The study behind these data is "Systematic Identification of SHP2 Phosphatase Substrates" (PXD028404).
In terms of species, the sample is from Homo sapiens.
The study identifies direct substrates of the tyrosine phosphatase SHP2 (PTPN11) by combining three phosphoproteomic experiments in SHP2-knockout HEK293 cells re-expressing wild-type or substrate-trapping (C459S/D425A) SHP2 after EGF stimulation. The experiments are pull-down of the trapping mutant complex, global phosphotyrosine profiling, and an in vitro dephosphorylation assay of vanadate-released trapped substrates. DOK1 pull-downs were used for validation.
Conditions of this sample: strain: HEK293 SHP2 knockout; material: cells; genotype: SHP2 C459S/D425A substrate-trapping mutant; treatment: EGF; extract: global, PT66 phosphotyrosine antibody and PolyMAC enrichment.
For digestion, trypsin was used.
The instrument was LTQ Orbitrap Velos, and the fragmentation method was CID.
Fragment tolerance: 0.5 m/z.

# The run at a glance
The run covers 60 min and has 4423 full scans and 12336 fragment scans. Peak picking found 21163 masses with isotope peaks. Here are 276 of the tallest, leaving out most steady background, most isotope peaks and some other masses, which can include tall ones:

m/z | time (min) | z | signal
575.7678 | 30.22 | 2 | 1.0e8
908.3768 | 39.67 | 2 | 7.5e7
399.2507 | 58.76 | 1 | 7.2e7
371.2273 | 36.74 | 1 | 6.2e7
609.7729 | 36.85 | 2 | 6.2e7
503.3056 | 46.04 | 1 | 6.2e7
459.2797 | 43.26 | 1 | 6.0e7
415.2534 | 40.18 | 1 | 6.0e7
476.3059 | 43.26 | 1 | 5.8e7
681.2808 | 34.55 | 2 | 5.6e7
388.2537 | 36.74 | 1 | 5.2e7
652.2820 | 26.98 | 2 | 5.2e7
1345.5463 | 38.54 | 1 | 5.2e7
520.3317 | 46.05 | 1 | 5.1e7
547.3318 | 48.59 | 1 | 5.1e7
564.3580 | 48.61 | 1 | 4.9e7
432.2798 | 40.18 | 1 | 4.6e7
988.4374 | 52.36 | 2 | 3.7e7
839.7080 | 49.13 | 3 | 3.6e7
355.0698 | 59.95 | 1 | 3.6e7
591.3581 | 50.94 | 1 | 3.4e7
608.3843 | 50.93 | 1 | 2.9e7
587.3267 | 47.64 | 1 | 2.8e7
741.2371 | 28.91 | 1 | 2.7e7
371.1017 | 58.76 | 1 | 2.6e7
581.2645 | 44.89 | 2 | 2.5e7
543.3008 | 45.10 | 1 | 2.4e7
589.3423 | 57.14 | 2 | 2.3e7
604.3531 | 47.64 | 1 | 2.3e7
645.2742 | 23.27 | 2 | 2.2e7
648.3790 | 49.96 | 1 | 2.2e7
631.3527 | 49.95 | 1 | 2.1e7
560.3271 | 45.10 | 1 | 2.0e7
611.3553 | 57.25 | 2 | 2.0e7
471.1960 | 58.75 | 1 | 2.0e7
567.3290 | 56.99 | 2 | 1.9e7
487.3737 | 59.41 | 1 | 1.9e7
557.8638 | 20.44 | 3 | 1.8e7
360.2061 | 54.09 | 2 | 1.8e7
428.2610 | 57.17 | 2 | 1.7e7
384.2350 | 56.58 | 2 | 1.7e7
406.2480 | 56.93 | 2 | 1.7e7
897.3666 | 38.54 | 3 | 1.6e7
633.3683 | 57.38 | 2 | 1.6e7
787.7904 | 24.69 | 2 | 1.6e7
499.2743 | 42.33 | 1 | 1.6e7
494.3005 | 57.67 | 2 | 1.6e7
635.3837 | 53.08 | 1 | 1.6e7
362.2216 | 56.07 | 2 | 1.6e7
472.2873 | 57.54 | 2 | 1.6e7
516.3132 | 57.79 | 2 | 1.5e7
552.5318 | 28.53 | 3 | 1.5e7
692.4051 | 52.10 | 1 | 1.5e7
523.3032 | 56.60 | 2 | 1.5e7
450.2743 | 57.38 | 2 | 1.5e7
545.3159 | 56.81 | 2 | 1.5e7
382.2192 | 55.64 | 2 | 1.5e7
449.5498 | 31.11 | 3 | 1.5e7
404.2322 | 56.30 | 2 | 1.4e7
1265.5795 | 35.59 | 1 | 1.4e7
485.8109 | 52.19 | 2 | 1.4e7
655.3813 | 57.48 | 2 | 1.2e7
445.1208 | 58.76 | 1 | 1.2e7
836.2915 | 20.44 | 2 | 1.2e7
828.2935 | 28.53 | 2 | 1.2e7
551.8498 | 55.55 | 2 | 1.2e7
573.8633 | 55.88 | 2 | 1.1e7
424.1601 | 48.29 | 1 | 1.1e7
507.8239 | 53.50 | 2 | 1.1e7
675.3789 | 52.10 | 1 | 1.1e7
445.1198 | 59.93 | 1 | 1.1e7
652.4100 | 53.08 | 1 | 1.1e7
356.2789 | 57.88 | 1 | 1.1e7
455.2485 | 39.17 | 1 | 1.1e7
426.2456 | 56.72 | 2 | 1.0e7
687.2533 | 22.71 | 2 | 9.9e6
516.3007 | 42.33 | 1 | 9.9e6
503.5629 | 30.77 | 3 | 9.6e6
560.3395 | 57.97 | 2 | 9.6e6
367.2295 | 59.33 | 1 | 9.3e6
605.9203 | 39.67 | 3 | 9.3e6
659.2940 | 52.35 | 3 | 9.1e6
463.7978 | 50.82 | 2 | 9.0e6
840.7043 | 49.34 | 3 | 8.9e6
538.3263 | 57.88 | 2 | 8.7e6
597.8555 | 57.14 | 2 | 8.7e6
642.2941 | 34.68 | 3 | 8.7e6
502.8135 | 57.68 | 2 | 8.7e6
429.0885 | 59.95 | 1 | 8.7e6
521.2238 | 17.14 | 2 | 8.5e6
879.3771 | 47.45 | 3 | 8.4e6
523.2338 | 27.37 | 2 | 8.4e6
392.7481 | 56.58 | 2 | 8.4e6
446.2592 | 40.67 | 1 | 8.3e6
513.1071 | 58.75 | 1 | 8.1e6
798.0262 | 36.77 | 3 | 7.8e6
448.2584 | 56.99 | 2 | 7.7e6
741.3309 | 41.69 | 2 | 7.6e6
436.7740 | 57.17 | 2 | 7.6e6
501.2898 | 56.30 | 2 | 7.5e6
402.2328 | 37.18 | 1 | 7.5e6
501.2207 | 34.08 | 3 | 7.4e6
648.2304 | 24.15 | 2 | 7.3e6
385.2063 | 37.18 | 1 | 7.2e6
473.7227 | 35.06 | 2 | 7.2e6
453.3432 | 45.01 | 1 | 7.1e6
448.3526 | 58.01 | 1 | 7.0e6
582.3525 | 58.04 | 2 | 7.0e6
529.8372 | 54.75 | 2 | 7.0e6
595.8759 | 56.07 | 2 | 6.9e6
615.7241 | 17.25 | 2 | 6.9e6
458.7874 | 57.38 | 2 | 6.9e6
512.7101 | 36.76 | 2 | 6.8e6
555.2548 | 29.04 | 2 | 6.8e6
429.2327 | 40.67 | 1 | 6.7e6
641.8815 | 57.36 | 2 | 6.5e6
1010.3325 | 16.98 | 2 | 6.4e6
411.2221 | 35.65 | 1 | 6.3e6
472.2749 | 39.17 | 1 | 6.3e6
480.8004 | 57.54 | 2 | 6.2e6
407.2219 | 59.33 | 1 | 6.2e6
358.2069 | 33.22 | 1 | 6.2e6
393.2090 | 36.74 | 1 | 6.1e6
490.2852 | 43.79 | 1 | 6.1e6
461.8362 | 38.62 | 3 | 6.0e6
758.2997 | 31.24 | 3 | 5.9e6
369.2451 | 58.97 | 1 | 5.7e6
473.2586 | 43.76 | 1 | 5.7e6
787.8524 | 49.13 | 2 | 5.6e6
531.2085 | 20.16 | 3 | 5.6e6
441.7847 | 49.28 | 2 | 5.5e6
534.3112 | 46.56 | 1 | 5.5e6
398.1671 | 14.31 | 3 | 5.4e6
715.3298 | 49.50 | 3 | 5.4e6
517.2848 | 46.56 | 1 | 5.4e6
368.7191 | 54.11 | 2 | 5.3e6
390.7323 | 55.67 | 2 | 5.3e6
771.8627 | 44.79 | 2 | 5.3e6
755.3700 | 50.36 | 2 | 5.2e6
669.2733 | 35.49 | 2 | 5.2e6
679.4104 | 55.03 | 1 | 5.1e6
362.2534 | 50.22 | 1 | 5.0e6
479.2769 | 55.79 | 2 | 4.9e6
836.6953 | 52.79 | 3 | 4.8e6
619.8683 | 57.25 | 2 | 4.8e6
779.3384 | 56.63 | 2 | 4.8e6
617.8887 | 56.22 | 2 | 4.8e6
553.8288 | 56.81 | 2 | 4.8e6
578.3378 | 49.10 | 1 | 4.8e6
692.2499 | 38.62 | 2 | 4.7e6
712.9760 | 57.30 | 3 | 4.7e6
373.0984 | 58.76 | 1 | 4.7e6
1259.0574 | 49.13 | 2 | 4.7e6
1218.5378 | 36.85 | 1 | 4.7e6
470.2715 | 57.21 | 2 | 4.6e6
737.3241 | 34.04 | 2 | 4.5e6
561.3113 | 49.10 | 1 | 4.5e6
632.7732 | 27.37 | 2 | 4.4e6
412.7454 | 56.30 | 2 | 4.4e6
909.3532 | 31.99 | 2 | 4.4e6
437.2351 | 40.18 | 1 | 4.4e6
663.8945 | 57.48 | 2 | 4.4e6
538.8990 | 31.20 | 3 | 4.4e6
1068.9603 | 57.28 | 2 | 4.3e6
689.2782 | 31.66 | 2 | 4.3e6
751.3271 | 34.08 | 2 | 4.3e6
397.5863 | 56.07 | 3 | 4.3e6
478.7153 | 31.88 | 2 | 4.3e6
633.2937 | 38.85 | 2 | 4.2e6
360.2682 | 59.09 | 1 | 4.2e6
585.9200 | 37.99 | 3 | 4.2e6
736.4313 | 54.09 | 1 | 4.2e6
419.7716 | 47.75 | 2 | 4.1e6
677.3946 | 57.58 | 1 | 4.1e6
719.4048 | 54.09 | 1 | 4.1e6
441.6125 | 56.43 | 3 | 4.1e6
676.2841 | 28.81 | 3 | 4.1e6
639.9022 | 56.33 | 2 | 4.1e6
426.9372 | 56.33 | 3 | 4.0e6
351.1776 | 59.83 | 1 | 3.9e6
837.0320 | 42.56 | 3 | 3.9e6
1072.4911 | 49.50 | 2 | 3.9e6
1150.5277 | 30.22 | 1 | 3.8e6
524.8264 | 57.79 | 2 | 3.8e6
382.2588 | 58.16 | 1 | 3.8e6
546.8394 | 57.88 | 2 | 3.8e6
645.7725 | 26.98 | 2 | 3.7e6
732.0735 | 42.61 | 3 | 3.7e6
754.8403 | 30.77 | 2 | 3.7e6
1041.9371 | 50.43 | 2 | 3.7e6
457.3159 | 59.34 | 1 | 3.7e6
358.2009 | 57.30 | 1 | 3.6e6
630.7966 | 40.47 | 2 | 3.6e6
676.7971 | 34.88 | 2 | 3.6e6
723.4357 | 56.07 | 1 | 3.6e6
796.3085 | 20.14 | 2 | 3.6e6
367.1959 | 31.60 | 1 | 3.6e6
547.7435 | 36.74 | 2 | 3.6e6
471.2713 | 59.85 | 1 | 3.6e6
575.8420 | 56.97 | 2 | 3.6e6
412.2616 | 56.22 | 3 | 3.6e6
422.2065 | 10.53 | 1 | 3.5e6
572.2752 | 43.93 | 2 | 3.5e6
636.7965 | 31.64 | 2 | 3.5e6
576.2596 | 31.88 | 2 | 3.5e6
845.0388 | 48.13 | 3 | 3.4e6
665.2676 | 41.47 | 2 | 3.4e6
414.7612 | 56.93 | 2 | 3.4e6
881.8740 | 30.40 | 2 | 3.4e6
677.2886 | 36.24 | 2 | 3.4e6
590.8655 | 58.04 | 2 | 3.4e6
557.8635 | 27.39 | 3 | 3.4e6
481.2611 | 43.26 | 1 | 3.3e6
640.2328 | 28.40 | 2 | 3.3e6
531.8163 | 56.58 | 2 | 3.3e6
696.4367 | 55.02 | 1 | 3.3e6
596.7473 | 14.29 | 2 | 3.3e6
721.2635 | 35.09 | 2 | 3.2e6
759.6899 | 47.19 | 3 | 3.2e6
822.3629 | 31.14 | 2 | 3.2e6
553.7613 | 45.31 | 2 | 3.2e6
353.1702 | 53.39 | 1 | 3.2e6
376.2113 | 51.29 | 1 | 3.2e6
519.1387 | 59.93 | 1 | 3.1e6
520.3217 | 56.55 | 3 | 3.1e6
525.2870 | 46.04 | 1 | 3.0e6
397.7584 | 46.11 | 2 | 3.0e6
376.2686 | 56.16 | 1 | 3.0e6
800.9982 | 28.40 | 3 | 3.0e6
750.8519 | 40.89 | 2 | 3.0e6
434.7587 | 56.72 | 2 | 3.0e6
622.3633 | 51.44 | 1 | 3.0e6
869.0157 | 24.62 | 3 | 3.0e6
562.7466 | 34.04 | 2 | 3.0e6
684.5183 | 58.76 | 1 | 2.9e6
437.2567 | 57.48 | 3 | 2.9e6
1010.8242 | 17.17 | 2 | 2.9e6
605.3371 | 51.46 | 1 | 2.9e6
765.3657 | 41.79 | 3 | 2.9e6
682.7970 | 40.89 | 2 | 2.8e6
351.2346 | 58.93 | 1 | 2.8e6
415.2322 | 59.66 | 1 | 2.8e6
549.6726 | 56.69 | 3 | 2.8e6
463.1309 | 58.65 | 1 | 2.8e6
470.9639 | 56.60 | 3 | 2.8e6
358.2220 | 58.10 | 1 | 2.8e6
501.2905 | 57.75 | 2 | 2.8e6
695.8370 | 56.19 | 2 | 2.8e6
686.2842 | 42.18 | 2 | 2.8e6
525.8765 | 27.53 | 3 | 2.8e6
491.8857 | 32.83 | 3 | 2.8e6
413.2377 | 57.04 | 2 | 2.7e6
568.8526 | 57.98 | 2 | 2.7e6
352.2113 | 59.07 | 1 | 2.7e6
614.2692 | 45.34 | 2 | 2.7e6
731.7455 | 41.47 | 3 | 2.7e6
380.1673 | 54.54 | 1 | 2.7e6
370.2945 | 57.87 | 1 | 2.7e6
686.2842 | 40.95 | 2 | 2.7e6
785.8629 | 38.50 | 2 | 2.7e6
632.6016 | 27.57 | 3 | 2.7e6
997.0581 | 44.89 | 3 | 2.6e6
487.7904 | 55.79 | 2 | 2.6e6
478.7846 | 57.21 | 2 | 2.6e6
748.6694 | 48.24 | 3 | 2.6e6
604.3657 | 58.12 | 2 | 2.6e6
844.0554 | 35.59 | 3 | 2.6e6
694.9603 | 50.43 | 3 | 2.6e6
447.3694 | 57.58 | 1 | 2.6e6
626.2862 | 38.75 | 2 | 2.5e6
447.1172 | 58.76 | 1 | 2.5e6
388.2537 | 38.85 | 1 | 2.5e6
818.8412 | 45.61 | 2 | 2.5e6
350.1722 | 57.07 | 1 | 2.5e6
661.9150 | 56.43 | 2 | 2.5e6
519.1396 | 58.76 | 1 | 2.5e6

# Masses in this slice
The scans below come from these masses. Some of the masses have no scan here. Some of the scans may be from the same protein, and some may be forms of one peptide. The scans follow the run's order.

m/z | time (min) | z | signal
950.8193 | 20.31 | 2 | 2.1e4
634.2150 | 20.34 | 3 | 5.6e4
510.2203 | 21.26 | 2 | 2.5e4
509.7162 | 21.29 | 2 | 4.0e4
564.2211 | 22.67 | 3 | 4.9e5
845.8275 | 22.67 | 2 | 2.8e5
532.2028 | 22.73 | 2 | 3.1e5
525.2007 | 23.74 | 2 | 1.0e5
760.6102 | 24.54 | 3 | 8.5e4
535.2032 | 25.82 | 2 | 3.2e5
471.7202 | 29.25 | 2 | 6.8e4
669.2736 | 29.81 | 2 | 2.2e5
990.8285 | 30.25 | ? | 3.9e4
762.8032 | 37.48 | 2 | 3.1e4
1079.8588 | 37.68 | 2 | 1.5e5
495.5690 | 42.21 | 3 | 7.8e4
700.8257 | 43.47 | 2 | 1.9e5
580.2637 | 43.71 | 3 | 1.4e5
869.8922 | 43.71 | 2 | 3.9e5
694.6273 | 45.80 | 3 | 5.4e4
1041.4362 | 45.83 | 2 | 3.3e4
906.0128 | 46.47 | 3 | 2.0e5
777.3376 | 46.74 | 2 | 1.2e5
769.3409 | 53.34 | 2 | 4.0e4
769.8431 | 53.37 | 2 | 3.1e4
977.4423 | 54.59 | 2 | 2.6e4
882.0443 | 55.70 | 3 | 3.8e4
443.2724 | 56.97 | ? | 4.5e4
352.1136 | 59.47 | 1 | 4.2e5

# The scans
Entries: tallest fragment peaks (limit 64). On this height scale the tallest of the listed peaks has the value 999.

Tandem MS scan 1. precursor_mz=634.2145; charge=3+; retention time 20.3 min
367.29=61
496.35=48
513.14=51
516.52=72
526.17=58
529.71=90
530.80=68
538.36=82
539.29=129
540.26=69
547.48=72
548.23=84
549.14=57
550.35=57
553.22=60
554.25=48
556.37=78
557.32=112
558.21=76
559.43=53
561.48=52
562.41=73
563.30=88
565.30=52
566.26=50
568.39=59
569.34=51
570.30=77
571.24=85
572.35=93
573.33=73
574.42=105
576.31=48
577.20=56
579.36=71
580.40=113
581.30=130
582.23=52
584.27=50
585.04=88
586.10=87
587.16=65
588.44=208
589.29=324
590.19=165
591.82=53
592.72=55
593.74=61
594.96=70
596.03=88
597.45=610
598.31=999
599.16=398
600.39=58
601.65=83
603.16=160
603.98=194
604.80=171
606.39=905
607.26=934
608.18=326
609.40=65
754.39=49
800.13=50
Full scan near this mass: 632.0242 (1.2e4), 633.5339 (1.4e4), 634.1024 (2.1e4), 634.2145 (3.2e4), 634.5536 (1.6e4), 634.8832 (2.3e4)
Marked peaks: y3 +YGK 367.29; y4 +E 496.35; y6 +EE 754.39; b9 2+ 574.42; precursor-H3PO4 3+ 601.65
Proposed sequence: KM(+15.99)S(+79.97)DDEDDDEEEYGK (confidence 0.95)
Source protein: Transcription elongation factor SPT6 (SUPT6H, Q7KZ85)

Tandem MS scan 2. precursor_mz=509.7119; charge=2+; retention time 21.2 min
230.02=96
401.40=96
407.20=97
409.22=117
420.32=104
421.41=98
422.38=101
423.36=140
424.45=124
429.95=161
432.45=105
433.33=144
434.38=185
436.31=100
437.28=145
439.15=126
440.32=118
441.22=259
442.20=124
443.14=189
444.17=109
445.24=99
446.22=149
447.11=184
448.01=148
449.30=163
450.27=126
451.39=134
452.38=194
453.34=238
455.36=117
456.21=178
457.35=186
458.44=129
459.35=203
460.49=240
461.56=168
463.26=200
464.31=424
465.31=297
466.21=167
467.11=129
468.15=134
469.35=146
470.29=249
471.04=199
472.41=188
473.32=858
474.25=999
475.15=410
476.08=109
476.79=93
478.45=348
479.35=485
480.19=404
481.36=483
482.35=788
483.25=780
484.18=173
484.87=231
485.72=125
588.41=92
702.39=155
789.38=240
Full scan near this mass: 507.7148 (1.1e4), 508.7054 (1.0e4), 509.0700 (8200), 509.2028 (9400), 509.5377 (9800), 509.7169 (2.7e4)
Marked peaks: y4 588.41; y5 +N 702.39; y6 +S 789.38; b2 +ND 230.02
Proposed sequence: NDSNY(+79.97)VVK (confidence 0.90)
Source protein: Mast/stem cell growth factor receptor Kit (KIT, P10721)

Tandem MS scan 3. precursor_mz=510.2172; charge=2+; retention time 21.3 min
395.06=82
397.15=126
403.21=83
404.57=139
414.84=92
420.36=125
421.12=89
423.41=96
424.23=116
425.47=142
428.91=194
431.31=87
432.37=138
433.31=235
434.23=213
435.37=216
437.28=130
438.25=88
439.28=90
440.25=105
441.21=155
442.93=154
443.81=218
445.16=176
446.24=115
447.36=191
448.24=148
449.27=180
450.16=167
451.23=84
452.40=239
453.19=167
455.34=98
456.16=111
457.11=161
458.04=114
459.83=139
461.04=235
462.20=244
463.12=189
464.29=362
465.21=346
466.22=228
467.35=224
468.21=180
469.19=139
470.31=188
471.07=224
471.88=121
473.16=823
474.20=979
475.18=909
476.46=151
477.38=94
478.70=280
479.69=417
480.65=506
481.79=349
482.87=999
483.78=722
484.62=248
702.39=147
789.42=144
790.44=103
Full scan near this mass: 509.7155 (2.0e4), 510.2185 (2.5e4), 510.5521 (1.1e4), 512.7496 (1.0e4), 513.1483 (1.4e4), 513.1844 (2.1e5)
Marked peaks: y5 702.39; y6 +S 789.42
Proposed sequence: NDSNY(+79.97)VVK selected as M+1 (confidence 0.40)
Source protein: Mast/stem cell growth factor receptor Kit (KIT, P10721), if the peptide is right

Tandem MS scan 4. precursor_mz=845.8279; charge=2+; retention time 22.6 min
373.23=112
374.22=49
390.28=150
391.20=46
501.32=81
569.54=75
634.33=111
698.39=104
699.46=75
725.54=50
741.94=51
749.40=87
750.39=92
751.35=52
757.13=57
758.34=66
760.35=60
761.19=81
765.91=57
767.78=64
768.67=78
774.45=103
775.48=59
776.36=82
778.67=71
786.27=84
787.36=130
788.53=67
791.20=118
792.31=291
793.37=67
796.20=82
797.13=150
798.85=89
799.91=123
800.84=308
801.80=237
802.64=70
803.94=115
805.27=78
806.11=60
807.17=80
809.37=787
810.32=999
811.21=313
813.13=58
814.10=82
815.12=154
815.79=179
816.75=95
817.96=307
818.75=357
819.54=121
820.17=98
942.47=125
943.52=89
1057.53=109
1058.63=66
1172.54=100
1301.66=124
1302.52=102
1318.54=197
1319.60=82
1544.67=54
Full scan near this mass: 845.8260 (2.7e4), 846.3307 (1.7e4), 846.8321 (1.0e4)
Marked peaks: y2 +Y(+79.97)K 390.28; y4 +DE 634.33; y5 +D 749.40; y10 1318.54; b3 +TRD 373.23; b5 +PV 569.54; b6 +E 698.39; b8 +ED 942.47; b9 +D 1057.53; b10 +D 1172.54; b11 +E 1301.66; b12 +Y(+79.97) 1544.67; y3-H2O 501.32; b7-H2O 809.37; y2 isotope 391.20; b8 isotope 943.52; b9 isotope 1058.63; b11 isotope 1302.52; y10 isotope 1319.60
Proposed sequence: TRDPVEEDDDEY(+79.97)K (confidence 0.99)
Source protein: E3 ubiquitin-protein ligase CBL-B (CBLB, Q13191)

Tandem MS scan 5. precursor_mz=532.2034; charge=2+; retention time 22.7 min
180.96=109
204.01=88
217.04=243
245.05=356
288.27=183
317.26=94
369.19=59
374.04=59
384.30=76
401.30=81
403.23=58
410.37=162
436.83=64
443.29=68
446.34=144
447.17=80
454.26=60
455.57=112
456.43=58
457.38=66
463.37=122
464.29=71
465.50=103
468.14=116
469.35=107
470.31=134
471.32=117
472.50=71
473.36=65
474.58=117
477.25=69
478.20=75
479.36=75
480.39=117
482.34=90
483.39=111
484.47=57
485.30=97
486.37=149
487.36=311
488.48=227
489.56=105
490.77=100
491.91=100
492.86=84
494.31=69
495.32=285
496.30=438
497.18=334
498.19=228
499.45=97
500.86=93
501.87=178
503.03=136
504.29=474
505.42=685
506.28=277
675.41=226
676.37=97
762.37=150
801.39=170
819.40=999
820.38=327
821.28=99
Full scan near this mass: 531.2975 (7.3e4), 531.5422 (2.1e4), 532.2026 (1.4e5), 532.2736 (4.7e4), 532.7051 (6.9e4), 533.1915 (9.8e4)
Marked peaks: y2 +GK 204.01; y3 +L 317.26; y5 +Y(+79.97)D 675.41; y6 +S 762.37; y7 +G 819.40; y7 2+ 410.37; b2 +DE 245.05; y7-H2O 801.39; a2 217.04; y5 isotope 676.37; y7 isotope 820.38
Proposed sequence: DEGSY(+79.97)DLGK (confidence 0.95)
Source protein: Syndecan-4 (SDC4, P31431)

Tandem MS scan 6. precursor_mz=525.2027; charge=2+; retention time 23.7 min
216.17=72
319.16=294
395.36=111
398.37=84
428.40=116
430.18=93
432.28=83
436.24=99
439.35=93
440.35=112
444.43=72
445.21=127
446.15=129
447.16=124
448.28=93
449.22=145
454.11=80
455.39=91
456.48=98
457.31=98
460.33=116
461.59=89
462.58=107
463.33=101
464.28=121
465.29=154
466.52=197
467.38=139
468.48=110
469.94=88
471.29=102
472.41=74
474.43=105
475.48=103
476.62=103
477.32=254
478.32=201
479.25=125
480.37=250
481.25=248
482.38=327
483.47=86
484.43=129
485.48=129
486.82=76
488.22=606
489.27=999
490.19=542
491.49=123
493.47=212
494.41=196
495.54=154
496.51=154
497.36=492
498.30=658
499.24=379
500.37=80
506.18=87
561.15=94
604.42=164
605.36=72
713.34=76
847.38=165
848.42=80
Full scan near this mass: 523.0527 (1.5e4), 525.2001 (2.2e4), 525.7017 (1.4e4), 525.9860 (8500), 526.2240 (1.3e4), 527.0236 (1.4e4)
Marked peaks: y3 +GSR 319.16; y4 +I 432.28; y5 +G 489.27; y6 +D 604.42; y7 +Y(+79.97) 847.38; b3 +SDY(+79.97) 446.15; b4 +D 561.15; y5-H2O 471.29; b6-H2O 713.34; y6 isotope 605.36; y7 isotope 848.42
Proposed sequence: SDY(+79.97)DGIGSR (confidence 0.95)
Source protein: ATP-dependent RNA helicase DDX3X (DDX3X, O00571)

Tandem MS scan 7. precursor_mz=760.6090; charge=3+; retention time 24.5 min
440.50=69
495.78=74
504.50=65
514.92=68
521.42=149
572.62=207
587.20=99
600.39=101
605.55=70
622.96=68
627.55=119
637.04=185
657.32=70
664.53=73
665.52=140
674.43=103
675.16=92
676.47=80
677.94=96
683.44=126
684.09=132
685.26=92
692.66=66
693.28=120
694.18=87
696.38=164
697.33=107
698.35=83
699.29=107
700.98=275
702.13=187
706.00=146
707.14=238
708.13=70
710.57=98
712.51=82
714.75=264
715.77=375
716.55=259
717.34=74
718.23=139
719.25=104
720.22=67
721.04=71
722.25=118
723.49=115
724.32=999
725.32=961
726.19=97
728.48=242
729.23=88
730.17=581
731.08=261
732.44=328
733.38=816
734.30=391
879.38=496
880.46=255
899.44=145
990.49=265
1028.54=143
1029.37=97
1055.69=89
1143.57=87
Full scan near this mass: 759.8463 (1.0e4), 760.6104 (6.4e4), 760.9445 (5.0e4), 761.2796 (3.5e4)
Marked peaks: y5 521.42; y7 +DY(+79.97) 879.38; y7 2+ 440.50; y17 2+ 1055.69; b8 899.44; b9 +E 1028.54; b9 2+ 514.92; b10 +D 1143.57; b10 2+ 572.62; b11 2+ +E 637.04; y8-H2O 990.49; b9 isotope 1029.37
Proposed sequence: GLGEHEM(+15.99)EEDEEDY(+79.97)ESSAK (confidence 0.85)
Source protein: Leucyl-cystinyl aminopeptidase (LNPEP, Q9UIQ6)

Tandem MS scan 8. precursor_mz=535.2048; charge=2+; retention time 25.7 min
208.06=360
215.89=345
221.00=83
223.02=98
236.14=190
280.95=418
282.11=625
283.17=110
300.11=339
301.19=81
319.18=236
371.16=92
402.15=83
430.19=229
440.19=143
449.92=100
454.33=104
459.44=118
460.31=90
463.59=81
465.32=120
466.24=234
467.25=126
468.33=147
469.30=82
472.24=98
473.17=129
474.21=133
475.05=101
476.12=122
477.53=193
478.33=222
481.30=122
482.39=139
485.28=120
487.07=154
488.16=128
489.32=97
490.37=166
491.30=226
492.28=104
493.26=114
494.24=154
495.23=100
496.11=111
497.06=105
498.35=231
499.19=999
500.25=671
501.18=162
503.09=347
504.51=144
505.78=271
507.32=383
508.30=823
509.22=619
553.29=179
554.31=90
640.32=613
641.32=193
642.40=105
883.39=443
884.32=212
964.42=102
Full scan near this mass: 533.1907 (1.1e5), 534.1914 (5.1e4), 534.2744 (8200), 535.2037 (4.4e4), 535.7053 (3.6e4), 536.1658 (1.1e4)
Marked peaks: y3 +GSR 319.18; y4 +F 466.24; y5 +S 553.29; y6 +S 640.32; y7 +Y(+79.97) 883.39; b3 +DAY(+79.97) 430.19; a3 402.15; y6 isotope 641.32; y7 isotope 884.32
Proposed sequence: DAY(+79.97)SSFGSR (confidence 0.99)
Source protein: ATP-dependent RNA helicase DDX3X (DDX3X, O00571) (or a close relative)

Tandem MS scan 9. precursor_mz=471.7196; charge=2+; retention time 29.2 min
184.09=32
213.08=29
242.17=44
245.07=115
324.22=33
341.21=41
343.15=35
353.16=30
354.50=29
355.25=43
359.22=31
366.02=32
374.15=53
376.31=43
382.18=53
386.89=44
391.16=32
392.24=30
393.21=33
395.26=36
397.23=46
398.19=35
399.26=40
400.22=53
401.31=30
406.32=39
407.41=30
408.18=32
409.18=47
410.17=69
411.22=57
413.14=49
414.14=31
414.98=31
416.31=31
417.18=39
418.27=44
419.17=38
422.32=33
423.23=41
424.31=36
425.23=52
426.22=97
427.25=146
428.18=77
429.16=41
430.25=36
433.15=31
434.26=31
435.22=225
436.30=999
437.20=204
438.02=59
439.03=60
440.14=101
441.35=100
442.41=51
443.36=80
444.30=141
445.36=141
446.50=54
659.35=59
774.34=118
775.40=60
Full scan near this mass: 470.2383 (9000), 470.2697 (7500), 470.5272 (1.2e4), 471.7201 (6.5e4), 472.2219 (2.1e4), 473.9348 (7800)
Marked peaks: y3 +IVK 359.22; y5 +GY(+79.97) 659.35; y6 +D 774.34; y7 2+ +P 436.30; y7-H2O 2+ 427.25; y6 isotope 775.40
Proposed sequence: APDGY(+79.97)IVK (confidence 0.98)
Source protein: ATP-dependent RNA helicase DDX1 (DDX1, Q92499)

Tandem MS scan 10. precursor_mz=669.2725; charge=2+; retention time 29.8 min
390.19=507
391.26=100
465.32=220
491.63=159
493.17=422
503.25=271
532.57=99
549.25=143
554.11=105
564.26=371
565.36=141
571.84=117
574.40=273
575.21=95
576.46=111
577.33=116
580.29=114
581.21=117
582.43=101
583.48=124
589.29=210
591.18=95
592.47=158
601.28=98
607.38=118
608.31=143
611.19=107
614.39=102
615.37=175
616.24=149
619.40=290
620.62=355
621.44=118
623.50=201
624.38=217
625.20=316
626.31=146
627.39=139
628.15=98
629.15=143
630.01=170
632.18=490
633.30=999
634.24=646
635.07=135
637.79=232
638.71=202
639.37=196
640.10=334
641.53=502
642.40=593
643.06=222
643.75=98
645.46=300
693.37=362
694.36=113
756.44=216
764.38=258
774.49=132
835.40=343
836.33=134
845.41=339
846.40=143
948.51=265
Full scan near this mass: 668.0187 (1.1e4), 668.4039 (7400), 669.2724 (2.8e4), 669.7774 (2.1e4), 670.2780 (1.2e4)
Marked peaks: y2 +Y(+79.97)K 390.19; y3 +L 503.25; y4 +A 574.40; y5 +A 645.46; y6 +E 774.49; y7 +A 845.41; b4 493.17; b5 +A 564.26; b6 +E 693.37; b7 +A 764.38; b8 +A 835.40; b9 +L 948.51; y6-H2O 756.44; y2 isotope 391.26; b5 isotope 565.36; y4 isotope 575.21; b6 isotope 694.36; b8 isotope 836.33; y7 isotope 846.40
Proposed sequence: (-17.03)-QEDHAEAALY(+79.97)K (confidence 0.99)
Source protein: Mast/stem cell growth factor receptor Kit (KIT, P10721)

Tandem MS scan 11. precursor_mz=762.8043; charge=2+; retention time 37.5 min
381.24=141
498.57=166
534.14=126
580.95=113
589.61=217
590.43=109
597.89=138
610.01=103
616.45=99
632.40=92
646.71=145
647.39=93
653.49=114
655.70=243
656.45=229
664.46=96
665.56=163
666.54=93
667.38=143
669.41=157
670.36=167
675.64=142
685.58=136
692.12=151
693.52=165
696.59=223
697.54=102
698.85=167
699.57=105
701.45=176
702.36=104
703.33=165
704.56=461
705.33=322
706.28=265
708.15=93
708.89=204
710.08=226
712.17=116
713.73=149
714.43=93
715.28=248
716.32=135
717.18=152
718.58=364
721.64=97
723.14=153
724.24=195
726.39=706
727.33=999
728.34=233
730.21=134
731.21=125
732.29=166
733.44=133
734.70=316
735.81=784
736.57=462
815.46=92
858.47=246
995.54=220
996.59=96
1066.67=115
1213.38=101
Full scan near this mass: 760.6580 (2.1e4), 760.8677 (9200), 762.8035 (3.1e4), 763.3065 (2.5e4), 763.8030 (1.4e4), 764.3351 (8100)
Marked peaks: y3 +SFK 381.24; y6 +Y(+79.97)AY 858.47; y7 +H 995.54; b6 667.38; b10-H2O 1213.38; y7 isotope 996.59
Proposed sequence: DVDEAHY(+79.97)AYSFK (confidence 0.90); else DVDEAHYAY(+79.97)SFK (confidence 0.05)
Positional isomers that this scan does not fully resolve.
Source protein: Transcription elongation factor SPT6 (SUPT6H, Q7KZ85)

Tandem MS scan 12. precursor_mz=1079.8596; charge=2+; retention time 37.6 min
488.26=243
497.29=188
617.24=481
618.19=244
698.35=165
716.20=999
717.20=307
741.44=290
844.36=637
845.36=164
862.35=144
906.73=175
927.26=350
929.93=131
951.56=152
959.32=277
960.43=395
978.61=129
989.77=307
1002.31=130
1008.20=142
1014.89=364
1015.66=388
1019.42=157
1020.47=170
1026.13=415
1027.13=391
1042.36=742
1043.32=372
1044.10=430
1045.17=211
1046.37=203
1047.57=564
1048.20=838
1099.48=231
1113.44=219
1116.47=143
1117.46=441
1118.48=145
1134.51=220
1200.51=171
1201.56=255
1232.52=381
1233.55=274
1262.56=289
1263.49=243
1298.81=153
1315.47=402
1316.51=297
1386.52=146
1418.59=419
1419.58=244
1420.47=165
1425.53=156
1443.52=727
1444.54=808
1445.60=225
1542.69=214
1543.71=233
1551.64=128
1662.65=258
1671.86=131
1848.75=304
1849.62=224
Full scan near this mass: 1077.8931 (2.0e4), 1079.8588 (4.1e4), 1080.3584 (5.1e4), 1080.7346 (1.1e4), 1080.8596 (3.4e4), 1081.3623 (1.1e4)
Marked peaks: y4 497.29; y6 +DE 741.44; y8 +GE 927.26; y9 +D 1042.36; y10 +A 1113.44; y11 +S 1200.51; y12 +D 1315.47; y13 +A 1386.52; y14 +G 1443.52; y15 +V 1542.69; y16 +E 1671.86; b3 +DY(+79.97)E 488.26; b4 +E 617.24; b5 +V 716.20; b7 +GA 844.36; b8 +D 959.32; b10 +SA 1117.46; b11 +D 1232.52; b13 +GE 1418.59; b15 +DE 1662.65; b17 +GE 1848.75; y14-H2O 1425.53; b5-H2O 698.35; b10-H2O 1099.48; b4 isotope 618.19; b5 isotope 717.20; b7 isotope 845.36; y9 isotope 1043.32; b10 isotope 1118.48; b11 isotope 1233.55; y12 isotope 1316.51; b13 isotope 1419.58; y14 isotope 1444.54; y15 isotope 1543.71; b17 isotope 1849.62
Proposed sequence: DY(+79.97)EEVGADSADGEDEGEEY (confidence 0.99)
Source protein: Tubulin alpha-1C chain (TUBA1C, Q9BQE3)

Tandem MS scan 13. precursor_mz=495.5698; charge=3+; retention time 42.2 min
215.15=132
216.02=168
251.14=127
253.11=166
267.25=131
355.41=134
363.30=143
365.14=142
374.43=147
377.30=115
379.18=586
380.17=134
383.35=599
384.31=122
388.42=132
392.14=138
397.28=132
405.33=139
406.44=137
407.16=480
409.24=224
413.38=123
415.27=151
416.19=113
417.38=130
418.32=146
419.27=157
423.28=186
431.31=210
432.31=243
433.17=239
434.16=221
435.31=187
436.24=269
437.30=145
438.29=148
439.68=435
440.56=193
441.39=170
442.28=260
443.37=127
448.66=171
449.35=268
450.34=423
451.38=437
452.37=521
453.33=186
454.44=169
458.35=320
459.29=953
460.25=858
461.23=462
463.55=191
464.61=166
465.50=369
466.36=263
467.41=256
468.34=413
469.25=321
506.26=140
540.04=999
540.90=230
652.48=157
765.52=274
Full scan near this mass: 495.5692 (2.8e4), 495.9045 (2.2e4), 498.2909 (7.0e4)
Marked peaks: y6 652.48; y7 +I 765.52; y7 2+ 383.35; y8 2+ +I 439.68; y10 2+ +VT 540.04; b2 +YY(+79.97) 407.16; b3 +V 506.26; b6 2+ +TII 417.38; a2 379.18
Proposed sequence: YY(+79.97)VTIIDAPGHR (confidence 0.65); else Y(+79.97)YVTIIDAPGHR (confidence 0.30)
Positional isomers that this scan does not fully resolve.
Source protein: Elongation factor 1-alpha 1 (EEF1A1, P68104) (or a close relative)

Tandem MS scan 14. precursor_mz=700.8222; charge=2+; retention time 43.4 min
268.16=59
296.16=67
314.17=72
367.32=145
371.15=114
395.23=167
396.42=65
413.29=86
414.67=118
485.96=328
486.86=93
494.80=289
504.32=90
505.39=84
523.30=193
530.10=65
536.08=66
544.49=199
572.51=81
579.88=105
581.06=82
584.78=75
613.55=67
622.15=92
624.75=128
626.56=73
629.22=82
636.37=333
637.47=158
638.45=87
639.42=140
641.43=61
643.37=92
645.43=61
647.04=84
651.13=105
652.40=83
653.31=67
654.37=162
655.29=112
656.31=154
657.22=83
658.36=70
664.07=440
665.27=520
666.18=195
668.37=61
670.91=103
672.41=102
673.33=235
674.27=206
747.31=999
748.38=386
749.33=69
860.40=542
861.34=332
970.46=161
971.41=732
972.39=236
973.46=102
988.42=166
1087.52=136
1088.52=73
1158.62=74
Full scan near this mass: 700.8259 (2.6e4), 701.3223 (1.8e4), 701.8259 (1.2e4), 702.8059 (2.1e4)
Marked peaks: y4 504.32; y5 +Y(+79.97) 747.31; y6 +I 860.40; y7 +Q 988.42; y7 2+ 494.80; y8 +V 1087.52; y8 2+ 544.49; y9 +A 1158.62; y9 2+ 579.88; b3 +ELA 314.17; b4 +V 413.29; b6 +QI 654.37; y7-H2O 970.46; y7-NH3 971.41; y7-H2O 2+ 485.96; b3-H2O 296.16; b4-H2O 395.23; b5-H2O 523.30; y10 2+ or b6-H2O 636.37; y5 isotope 748.38; y6 isotope 861.34; y7-NH3 isotope 972.39; y8 isotope 1088.52
Proposed sequence: ELAVQIY(+79.97)EEAR (confidence 0.99)
Source protein: ATP-dependent RNA helicase DDX3X (DDX3X, O00571) (or a close relative)

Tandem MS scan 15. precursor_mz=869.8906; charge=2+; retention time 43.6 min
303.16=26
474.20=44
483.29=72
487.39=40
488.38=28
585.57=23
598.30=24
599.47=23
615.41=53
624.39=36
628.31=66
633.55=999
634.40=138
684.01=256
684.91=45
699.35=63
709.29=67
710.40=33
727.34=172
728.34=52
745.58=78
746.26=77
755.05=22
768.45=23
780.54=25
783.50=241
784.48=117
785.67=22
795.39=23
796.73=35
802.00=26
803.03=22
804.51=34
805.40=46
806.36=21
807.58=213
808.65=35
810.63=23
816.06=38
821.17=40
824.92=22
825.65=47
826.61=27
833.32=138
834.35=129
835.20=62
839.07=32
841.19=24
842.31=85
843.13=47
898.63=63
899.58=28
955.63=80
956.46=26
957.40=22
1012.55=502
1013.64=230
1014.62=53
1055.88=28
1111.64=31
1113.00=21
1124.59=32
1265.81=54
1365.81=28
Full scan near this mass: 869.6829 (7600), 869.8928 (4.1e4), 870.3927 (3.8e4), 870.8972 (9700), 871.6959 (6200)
Marked peaks: y2 +QR 303.16; y4 +LA 487.39; y5 +Q 615.41; y7 +PA 783.50; y8 +D 898.63; y9 +G 955.63; y10 +G 1012.55; y11 +V 1111.64; y13 +PG 1265.81; y13 2+ 633.55; y14 2+ +T 684.01; b3 +(+42.01)-SY(+79.97)T 474.20; b5 +PG 628.31; b6 +V 727.34; b9 +GGD 956.46; b11 +PA 1124.59; b13 +QL 1365.81; b6-H2O 709.29; a6 699.35; b6-H2O isotope 710.40; b6 isotope 728.34; y8 isotope 899.58; y10 isotope 1013.64
Proposed sequence: (+42.01)-SY(+79.97)TPGVGGDPAQLAQR (confidence 0.98)
Source protein: Syntaxin-7 (STX7, O15400)

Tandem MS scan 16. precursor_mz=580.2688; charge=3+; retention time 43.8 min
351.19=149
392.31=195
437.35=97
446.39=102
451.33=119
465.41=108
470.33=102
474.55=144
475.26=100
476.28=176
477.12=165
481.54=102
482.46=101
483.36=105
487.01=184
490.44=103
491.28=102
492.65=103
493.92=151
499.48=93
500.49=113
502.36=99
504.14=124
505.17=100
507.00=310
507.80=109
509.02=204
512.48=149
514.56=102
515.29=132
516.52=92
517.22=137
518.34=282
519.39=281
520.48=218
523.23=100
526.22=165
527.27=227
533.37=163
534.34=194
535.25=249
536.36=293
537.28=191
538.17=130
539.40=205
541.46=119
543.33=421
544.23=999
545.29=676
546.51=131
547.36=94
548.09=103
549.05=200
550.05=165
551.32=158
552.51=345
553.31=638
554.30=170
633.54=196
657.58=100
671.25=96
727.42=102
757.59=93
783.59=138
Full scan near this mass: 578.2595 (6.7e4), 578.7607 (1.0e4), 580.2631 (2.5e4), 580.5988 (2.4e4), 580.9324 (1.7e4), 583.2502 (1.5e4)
Marked peaks: y7 783.59; y10 2+ +GGD 507.00; y13 2+ +PGV 633.54; b10 2+ 527.27
Proposed sequence: (+42.01)-SY(+79.97)TPGVGGDPAQLAQR (confidence 0.35); else (+42.01)-SYT(+79.97)PGVGGDPAQLAQR (confidence 0.10); else (+42.01)-S(+79.97)YTPGVGGDPAQLAQR (confidence 0.05)
Positional isomers that this scan does not fully resolve.
Source protein: Syntaxin-7 (STX7, O15400), if the peptide is right

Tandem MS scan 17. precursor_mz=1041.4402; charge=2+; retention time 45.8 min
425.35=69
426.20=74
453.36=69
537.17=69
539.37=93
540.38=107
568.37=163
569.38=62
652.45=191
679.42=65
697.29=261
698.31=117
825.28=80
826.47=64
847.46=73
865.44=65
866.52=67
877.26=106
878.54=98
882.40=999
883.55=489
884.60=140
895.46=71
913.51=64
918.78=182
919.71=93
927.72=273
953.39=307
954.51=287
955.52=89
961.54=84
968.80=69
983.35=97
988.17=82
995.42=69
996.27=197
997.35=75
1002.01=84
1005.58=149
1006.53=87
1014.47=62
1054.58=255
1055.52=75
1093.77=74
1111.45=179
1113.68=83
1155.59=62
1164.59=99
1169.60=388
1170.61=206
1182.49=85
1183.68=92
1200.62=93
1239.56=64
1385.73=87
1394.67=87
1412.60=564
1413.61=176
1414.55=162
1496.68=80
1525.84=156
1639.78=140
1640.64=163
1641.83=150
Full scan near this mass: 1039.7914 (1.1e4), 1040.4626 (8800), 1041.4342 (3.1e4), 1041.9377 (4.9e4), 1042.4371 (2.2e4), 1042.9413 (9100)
Marked peaks: y3 +YDR 453.36; y4 +D 568.37; y5 +E 697.29; y7 +GQ 882.40; y8 +A 953.39; y9 +T 1054.58; y10 +D 1169.60; y11 +Y(+79.97) 1412.60; y12 +L 1525.84; y13 +N 1639.78; y14 2+ +L 877.26; y15 2+ +T 927.72; b7 913.51; b10 +DTA 1200.62; b12 +GQ 1385.73; y5-H2O 679.42; y7-NH3 865.44; y11-H2O 1394.67; b4-H2O 425.35; b5-H2O 539.37; b5-NH3 540.38; b6-H2O 652.45; b7-H2O 895.46; b10-NH3 1183.68; b11-H2O 1239.56; b13-H2O 1496.68; y4 isotope 569.38; y5 isotope 698.31; y7 isotope 883.55; y9 isotope 1055.52; y10 isotope 1170.61; y11 isotope 1413.61; y13 isotope 1640.64
Proposed sequence: EVTLNLY(+79.97)DTAGQEDYDR (confidence 0.99)
Source protein: Rho-related GTP-binding protein RhoF (RHOF, Q9HBH0)

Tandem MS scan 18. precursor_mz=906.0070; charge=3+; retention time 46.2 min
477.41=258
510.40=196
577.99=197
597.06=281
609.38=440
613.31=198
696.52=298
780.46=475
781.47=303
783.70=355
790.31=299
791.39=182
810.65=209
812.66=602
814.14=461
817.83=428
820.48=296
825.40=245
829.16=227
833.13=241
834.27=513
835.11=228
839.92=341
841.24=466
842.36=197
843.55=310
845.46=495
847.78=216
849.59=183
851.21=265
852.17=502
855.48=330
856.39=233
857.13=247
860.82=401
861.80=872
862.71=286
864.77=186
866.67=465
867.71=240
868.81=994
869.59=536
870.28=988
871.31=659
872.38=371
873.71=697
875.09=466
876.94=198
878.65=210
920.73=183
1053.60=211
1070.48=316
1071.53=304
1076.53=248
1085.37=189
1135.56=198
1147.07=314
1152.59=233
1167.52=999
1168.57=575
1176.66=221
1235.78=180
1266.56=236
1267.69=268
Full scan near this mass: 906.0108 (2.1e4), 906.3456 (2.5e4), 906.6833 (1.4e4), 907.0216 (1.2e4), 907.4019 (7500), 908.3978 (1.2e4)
Marked peaks: y5 477.41; y21 2+ 1152.59; y23 2+ +DI 1266.56; b6 613.31; b7 +S(+79.97) 780.46; b10 +SGE 1053.60; b16 2+ 864.77; y16-H3PO4 2+ 847.78; b16-H2O 2+ 855.48; b21-H2O 2+ 1147.07; y11-H3PO4 or b22-H3PO4 2+ 1135.56; precursor-H3PO4 3+ 873.71; b7 isotope 781.47
Proposed sequence: ALDISLS(+79.97)SGEEDEGDEEDS(+79.97)TAGTTK (confidence 0.25); else ALDISLSS(+79.97)GEEDEGDEEDS(+79.97)TAGTTK (confidence 0.10); else ALDISLS(+79.97)S(+79.97)GEEDEGDEEDSTAGTTK (confidence 0.10); else ALDIS(+79.97)LSSGEEDEGDEEDS(+79.97)TAGTTK (confidence 0.10)
Positional isomers that this scan does not fully resolve.
Source protein: pre-rRNA 2'-O-ribose RNA methyltransferase FTSJ3 (FTSJ3, Q8IY81), if the peptide is right

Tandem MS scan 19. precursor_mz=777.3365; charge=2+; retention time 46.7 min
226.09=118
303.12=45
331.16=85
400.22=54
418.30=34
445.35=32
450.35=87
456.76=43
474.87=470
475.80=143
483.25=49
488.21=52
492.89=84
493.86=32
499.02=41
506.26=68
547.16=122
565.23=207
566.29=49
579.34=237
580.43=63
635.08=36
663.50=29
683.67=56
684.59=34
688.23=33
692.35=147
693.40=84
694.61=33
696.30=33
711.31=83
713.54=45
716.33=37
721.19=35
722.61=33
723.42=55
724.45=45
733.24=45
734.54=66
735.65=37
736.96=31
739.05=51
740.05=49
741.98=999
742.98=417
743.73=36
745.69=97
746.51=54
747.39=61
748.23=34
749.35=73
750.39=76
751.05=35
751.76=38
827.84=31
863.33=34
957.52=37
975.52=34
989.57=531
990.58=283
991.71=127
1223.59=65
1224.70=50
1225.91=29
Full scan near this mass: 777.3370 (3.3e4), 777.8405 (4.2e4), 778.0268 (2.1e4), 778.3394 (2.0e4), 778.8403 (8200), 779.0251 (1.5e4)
Marked peaks: y3 +FQR 450.35; y4 +E 579.34; y5 +I 692.35; y8 +PIS 989.57; b2 +SY(+79.97) 331.16; b3 +S 418.30; b4 +M(+15.99) 565.23; b8 975.52; b3-H2O 400.22; b4-H2O 547.16; b8-H2O 957.52; b4 isotope 566.29; y4 isotope 580.43; y5 isotope 693.40; y8 isotope 990.58
Proposed sequence: SY(+79.97)SM(+15.99)PISIEFQR (confidence 0.90); else S(+79.97)YSM(+15.99)PISIEFQR (confidence 0.05)
Positional isomers that this scan does not fully resolve.
Source protein: Protein lin-9 homolog (LIN9, Q5TKA1)

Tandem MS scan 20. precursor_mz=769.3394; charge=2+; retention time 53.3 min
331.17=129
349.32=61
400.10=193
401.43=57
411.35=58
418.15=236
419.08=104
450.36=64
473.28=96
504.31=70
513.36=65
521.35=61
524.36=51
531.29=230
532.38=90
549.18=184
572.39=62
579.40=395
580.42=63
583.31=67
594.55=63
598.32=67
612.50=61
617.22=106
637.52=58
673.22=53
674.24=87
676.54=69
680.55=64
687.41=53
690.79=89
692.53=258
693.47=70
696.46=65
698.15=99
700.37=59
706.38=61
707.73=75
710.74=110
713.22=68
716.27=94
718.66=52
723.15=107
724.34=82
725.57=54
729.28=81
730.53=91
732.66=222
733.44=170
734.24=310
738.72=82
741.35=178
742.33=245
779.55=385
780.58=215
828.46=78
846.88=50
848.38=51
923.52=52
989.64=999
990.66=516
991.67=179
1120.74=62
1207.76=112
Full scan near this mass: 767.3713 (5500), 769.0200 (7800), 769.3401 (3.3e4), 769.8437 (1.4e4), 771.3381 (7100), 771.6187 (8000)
Against scan 19, this peptide measures about 15.99 Da lighter. Shared peaks include that scan's b2, b3, y3, y4, y5 and y8. Moved by the same mass: scan 19's b4 to 549.18.
Marked peaks: y3 +FQR 450.36; y4 +E 579.40; y5 +I 692.53; y6 +S 779.55; y8 +PI 989.64; y9 +M 1120.74; y10 +S 1207.76; b2 +SY(+79.97) 331.17; b3 +S 418.15; b4 +M 549.18; b3-H2O 400.10; b4-H2O 531.29; b6-H2O 741.35; b7-H2O 828.46; a4 521.35; b4-H2O isotope 532.38; y4 isotope 580.42; y5 isotope 693.47; y6 isotope 780.58; y8 isotope 990.66
Proposed sequence: SY(+79.97)SMPISIEFQR (confidence 0.98)
Source protein: Protein lin-9 homolog (LIN9, Q5TKA1)

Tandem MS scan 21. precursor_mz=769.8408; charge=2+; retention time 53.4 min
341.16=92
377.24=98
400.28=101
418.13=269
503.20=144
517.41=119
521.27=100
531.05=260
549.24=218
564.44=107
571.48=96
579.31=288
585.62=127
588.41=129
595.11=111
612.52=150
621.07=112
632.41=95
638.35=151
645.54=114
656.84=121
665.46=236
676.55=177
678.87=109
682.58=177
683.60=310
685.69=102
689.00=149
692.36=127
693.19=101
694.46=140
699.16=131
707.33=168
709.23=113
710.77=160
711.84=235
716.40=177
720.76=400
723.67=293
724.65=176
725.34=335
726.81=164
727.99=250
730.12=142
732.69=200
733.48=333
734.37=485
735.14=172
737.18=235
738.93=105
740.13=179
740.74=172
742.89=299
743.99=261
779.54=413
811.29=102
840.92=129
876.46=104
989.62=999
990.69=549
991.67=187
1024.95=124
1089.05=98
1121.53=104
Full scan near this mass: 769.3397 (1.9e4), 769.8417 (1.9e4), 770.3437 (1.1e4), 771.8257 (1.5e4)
Marked peaks: y4 579.31; y5 +I 692.36; y6 +S 779.54; y8 +PI 989.62; b3 +S(+79.97)YS 418.13; b4 +M 549.24; a4 521.27; precursor-H3PO4 2+ 720.76; y8 isotope 990.69
Proposed sequence: S(+79.97)YSMPISIEFQR selected as M+1 (confidence 0.45); else SYS(+79.97)MPISIEFQR selected as M+1 (confidence 0.30); else SY(+79.97)SMPISIEFQR selected as M+1 (confidence 0.15)
Positional isomers that this scan does not fully resolve.
Source protein: Protein lin-9 homolog (LIN9, Q5TKA1)

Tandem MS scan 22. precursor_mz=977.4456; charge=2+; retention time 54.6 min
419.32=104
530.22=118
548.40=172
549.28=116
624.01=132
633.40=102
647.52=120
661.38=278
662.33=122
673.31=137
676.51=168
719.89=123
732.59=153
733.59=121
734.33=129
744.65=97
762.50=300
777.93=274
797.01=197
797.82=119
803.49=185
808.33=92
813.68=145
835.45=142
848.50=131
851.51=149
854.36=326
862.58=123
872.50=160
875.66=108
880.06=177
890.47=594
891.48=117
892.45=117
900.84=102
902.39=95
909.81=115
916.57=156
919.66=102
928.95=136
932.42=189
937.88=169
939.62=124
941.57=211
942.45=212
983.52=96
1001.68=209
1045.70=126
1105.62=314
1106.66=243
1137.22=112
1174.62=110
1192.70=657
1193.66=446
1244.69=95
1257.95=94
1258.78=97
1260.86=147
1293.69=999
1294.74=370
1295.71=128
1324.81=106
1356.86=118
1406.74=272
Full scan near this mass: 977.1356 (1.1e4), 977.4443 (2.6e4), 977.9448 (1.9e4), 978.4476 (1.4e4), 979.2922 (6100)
Marked peaks: y7 803.49; y8 +S 890.47; y10 +SQ 1105.62; y11 +S 1192.70; y12 +T 1293.69; y12 2+ 647.52; y13 +I 1406.74; y16 2+ +LGF 862.58; b5 548.40; b7 +IT 762.50; y8-H2O 872.50; y11-H2O 1174.62; a6 633.40; y5 or b6 661.38; y8 isotope 891.48; y10 isotope 1106.66; y11 isotope 1193.66; y12 isotope 1294.74
Proposed sequence: DDLGFITSSQSAAY(+79.97)AISK (confidence 0.90); else DDLGFITSSQSAAYAIS(+79.97)K (confidence 0.05)
Positional isomers that this scan does not fully resolve.
Source protein: Glucose-6-phosphate exchanger SLC37A4 (SLC37A4, O43826)

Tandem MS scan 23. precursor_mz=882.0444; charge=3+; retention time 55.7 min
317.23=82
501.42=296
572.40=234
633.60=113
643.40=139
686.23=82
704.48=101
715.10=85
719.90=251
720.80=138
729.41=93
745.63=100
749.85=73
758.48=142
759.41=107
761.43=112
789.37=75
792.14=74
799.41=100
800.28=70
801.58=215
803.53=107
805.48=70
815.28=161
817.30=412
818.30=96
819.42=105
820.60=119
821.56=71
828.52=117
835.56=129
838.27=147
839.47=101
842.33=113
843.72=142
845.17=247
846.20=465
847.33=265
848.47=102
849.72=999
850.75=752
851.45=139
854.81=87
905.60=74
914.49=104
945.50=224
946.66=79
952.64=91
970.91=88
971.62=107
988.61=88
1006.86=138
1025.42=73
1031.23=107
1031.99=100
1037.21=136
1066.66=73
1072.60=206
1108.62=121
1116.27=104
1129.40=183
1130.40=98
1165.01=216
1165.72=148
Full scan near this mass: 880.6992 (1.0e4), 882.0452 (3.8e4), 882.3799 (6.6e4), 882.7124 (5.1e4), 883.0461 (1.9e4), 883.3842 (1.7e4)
Marked peaks: y3 +AAR 317.23; y5 +LA 501.42; y6 +A 572.40; y7 +A 643.40; y8 +D 758.48; y16 2+ 914.49; y17 2+ +L 970.91; b7 704.48; b8 +L 817.30; b9 +Q 945.50; b10 +Y 1108.62; b11 +G 1165.72; b18 2+ 1037.21; b19 2+ +A 1072.60; y14-H3PO4 2+ 719.90; y15-H3PO4 2+ 801.58; y16-H2O 2+ 905.60; b17-H3PO4 2+ 952.64; precursor-H3PO4 3+ 849.72; b8 isotope 818.30; b9 isotope 946.66
Proposed sequence: LSAITM(+15.99)ALQYGS(+79.97)ES(+79.97)EEDAALAAAR (confidence 0.95)
Source protein: Protein polybromo-1 (PBRM1, Q86U86)

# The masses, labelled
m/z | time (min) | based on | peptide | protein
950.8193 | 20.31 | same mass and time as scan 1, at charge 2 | KM(+15.99)S(+79.97)DDEDDDEEEYGK | SUPT6H
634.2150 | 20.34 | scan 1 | KM(+15.99)S(+79.97)DDEDDDEEEYGK | SUPT6H
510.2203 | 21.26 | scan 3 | NDSNY(+79.97)VVK selected as M+1 (only a guess) | KIT, if the peptide is right
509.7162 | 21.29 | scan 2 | NDSNY(+79.97)VVK | KIT
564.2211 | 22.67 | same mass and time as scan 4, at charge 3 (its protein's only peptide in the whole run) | TRDPVEEDDDEY(+79.97)K | CBLB (rests on one peptide)
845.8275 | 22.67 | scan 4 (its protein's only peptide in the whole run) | TRDPVEEDDDEY(+79.97)K | CBLB (rests on one peptide)
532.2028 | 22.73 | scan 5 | DEGSY(+79.97)DLGK | SDC4
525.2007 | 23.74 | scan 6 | SDY(+79.97)DGIGSR | DDX3X
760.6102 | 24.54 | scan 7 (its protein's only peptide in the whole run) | GLGEHEM(+15.99)EEDEEDY(+79.97)ESSAK | LNPEP (rests on one peptide)
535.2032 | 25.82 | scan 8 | DAY(+79.97)SSFGSR | DDX3X (or a close relative)
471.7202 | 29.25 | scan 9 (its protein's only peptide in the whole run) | APDGY(+79.97)IVK | DDX1 (rests on one peptide)
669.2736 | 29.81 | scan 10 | (-17.03)-QEDHAEAALY(+79.97)K | KIT
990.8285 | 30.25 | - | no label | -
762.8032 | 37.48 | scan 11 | DVDEAHY(+79.97)AYSFK (site uncertain) | SUPT6H
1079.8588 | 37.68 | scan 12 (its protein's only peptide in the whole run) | DY(+79.97)EEVGADSADGEDEGEEY | TUBA1C (rests on one peptide)
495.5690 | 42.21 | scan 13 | YY(+79.97)VTIIDAPGHR (site uncertain) | EEF1A1 (or a close relative)
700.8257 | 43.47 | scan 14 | ELAVQIY(+79.97)EEAR | DDX3X (or a close relative)
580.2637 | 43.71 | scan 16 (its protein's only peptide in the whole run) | (+42.01)-SY(+79.97)TPGVGGDPAQLAQR (only a guess) | STX7, if the peptide is right (rests on one peptide)
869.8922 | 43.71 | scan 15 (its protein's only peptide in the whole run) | (+42.01)-SY(+79.97)TPGVGGDPAQLAQR | STX7 (rests on one peptide)
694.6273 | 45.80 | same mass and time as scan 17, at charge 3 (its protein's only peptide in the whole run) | EVTLNLY(+79.97)DTAGQEDYDR | RHOF (rests on one peptide)
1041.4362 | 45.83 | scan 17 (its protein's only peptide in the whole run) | EVTLNLY(+79.97)DTAGQEDYDR | RHOF (rests on one peptide)
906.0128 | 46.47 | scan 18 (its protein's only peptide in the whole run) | ALDISLS(+79.97)SGEEDEGDEEDS(+79.97)TAGTTK (only a guess) | FTSJ3, if the peptide is right (rests on one peptide)
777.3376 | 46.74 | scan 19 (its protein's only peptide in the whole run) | SY(+79.97)SM(+15.99)PISIEFQR (site uncertain) | LIN9 (rests on one peptide)
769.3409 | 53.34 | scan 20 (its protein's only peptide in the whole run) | SY(+79.97)SMPISIEFQR | LIN9 (rests on one peptide)
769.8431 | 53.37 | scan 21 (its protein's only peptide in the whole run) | S(+79.97)YSMPISIEFQR selected as M+1 (site uncertain) | LIN9 (rests on one peptide)
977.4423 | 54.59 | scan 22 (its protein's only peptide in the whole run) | DDLGFITSSQSAAY(+79.97)AISK (site uncertain) | SLC37A4 (rests on one peptide)
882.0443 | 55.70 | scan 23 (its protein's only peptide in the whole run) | LSAITM(+15.99)ALQYGS(+79.97)ES(+79.97)EEDAALAAAR | PBRM1 (rests on one peptide)
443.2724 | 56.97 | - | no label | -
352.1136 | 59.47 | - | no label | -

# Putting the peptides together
- Scans 1 and 11: 2 peptides of Transcription elongation factor SPT6 (SUPT6H, Q7KZ85). These scans cover residues 123-137 and 627-638 of its 1726 residues.
- Scans 2 and 10: 2 peptides of Mast/stem cell growth factor receptor Kit (KIT, P10721). These scans cover residues 694-704 and 819-826 of its 976 residues. Scan 3 may belong here too.
- Scans 6, 8 and 14: 3 peptides of ATP-dependent RNA helicase DDX3X (DDX3X, O00571). These scans cover residues 67-75, 102-110 and 277-287 of its 662 residues. 2 of the peptides could also come from a close relative.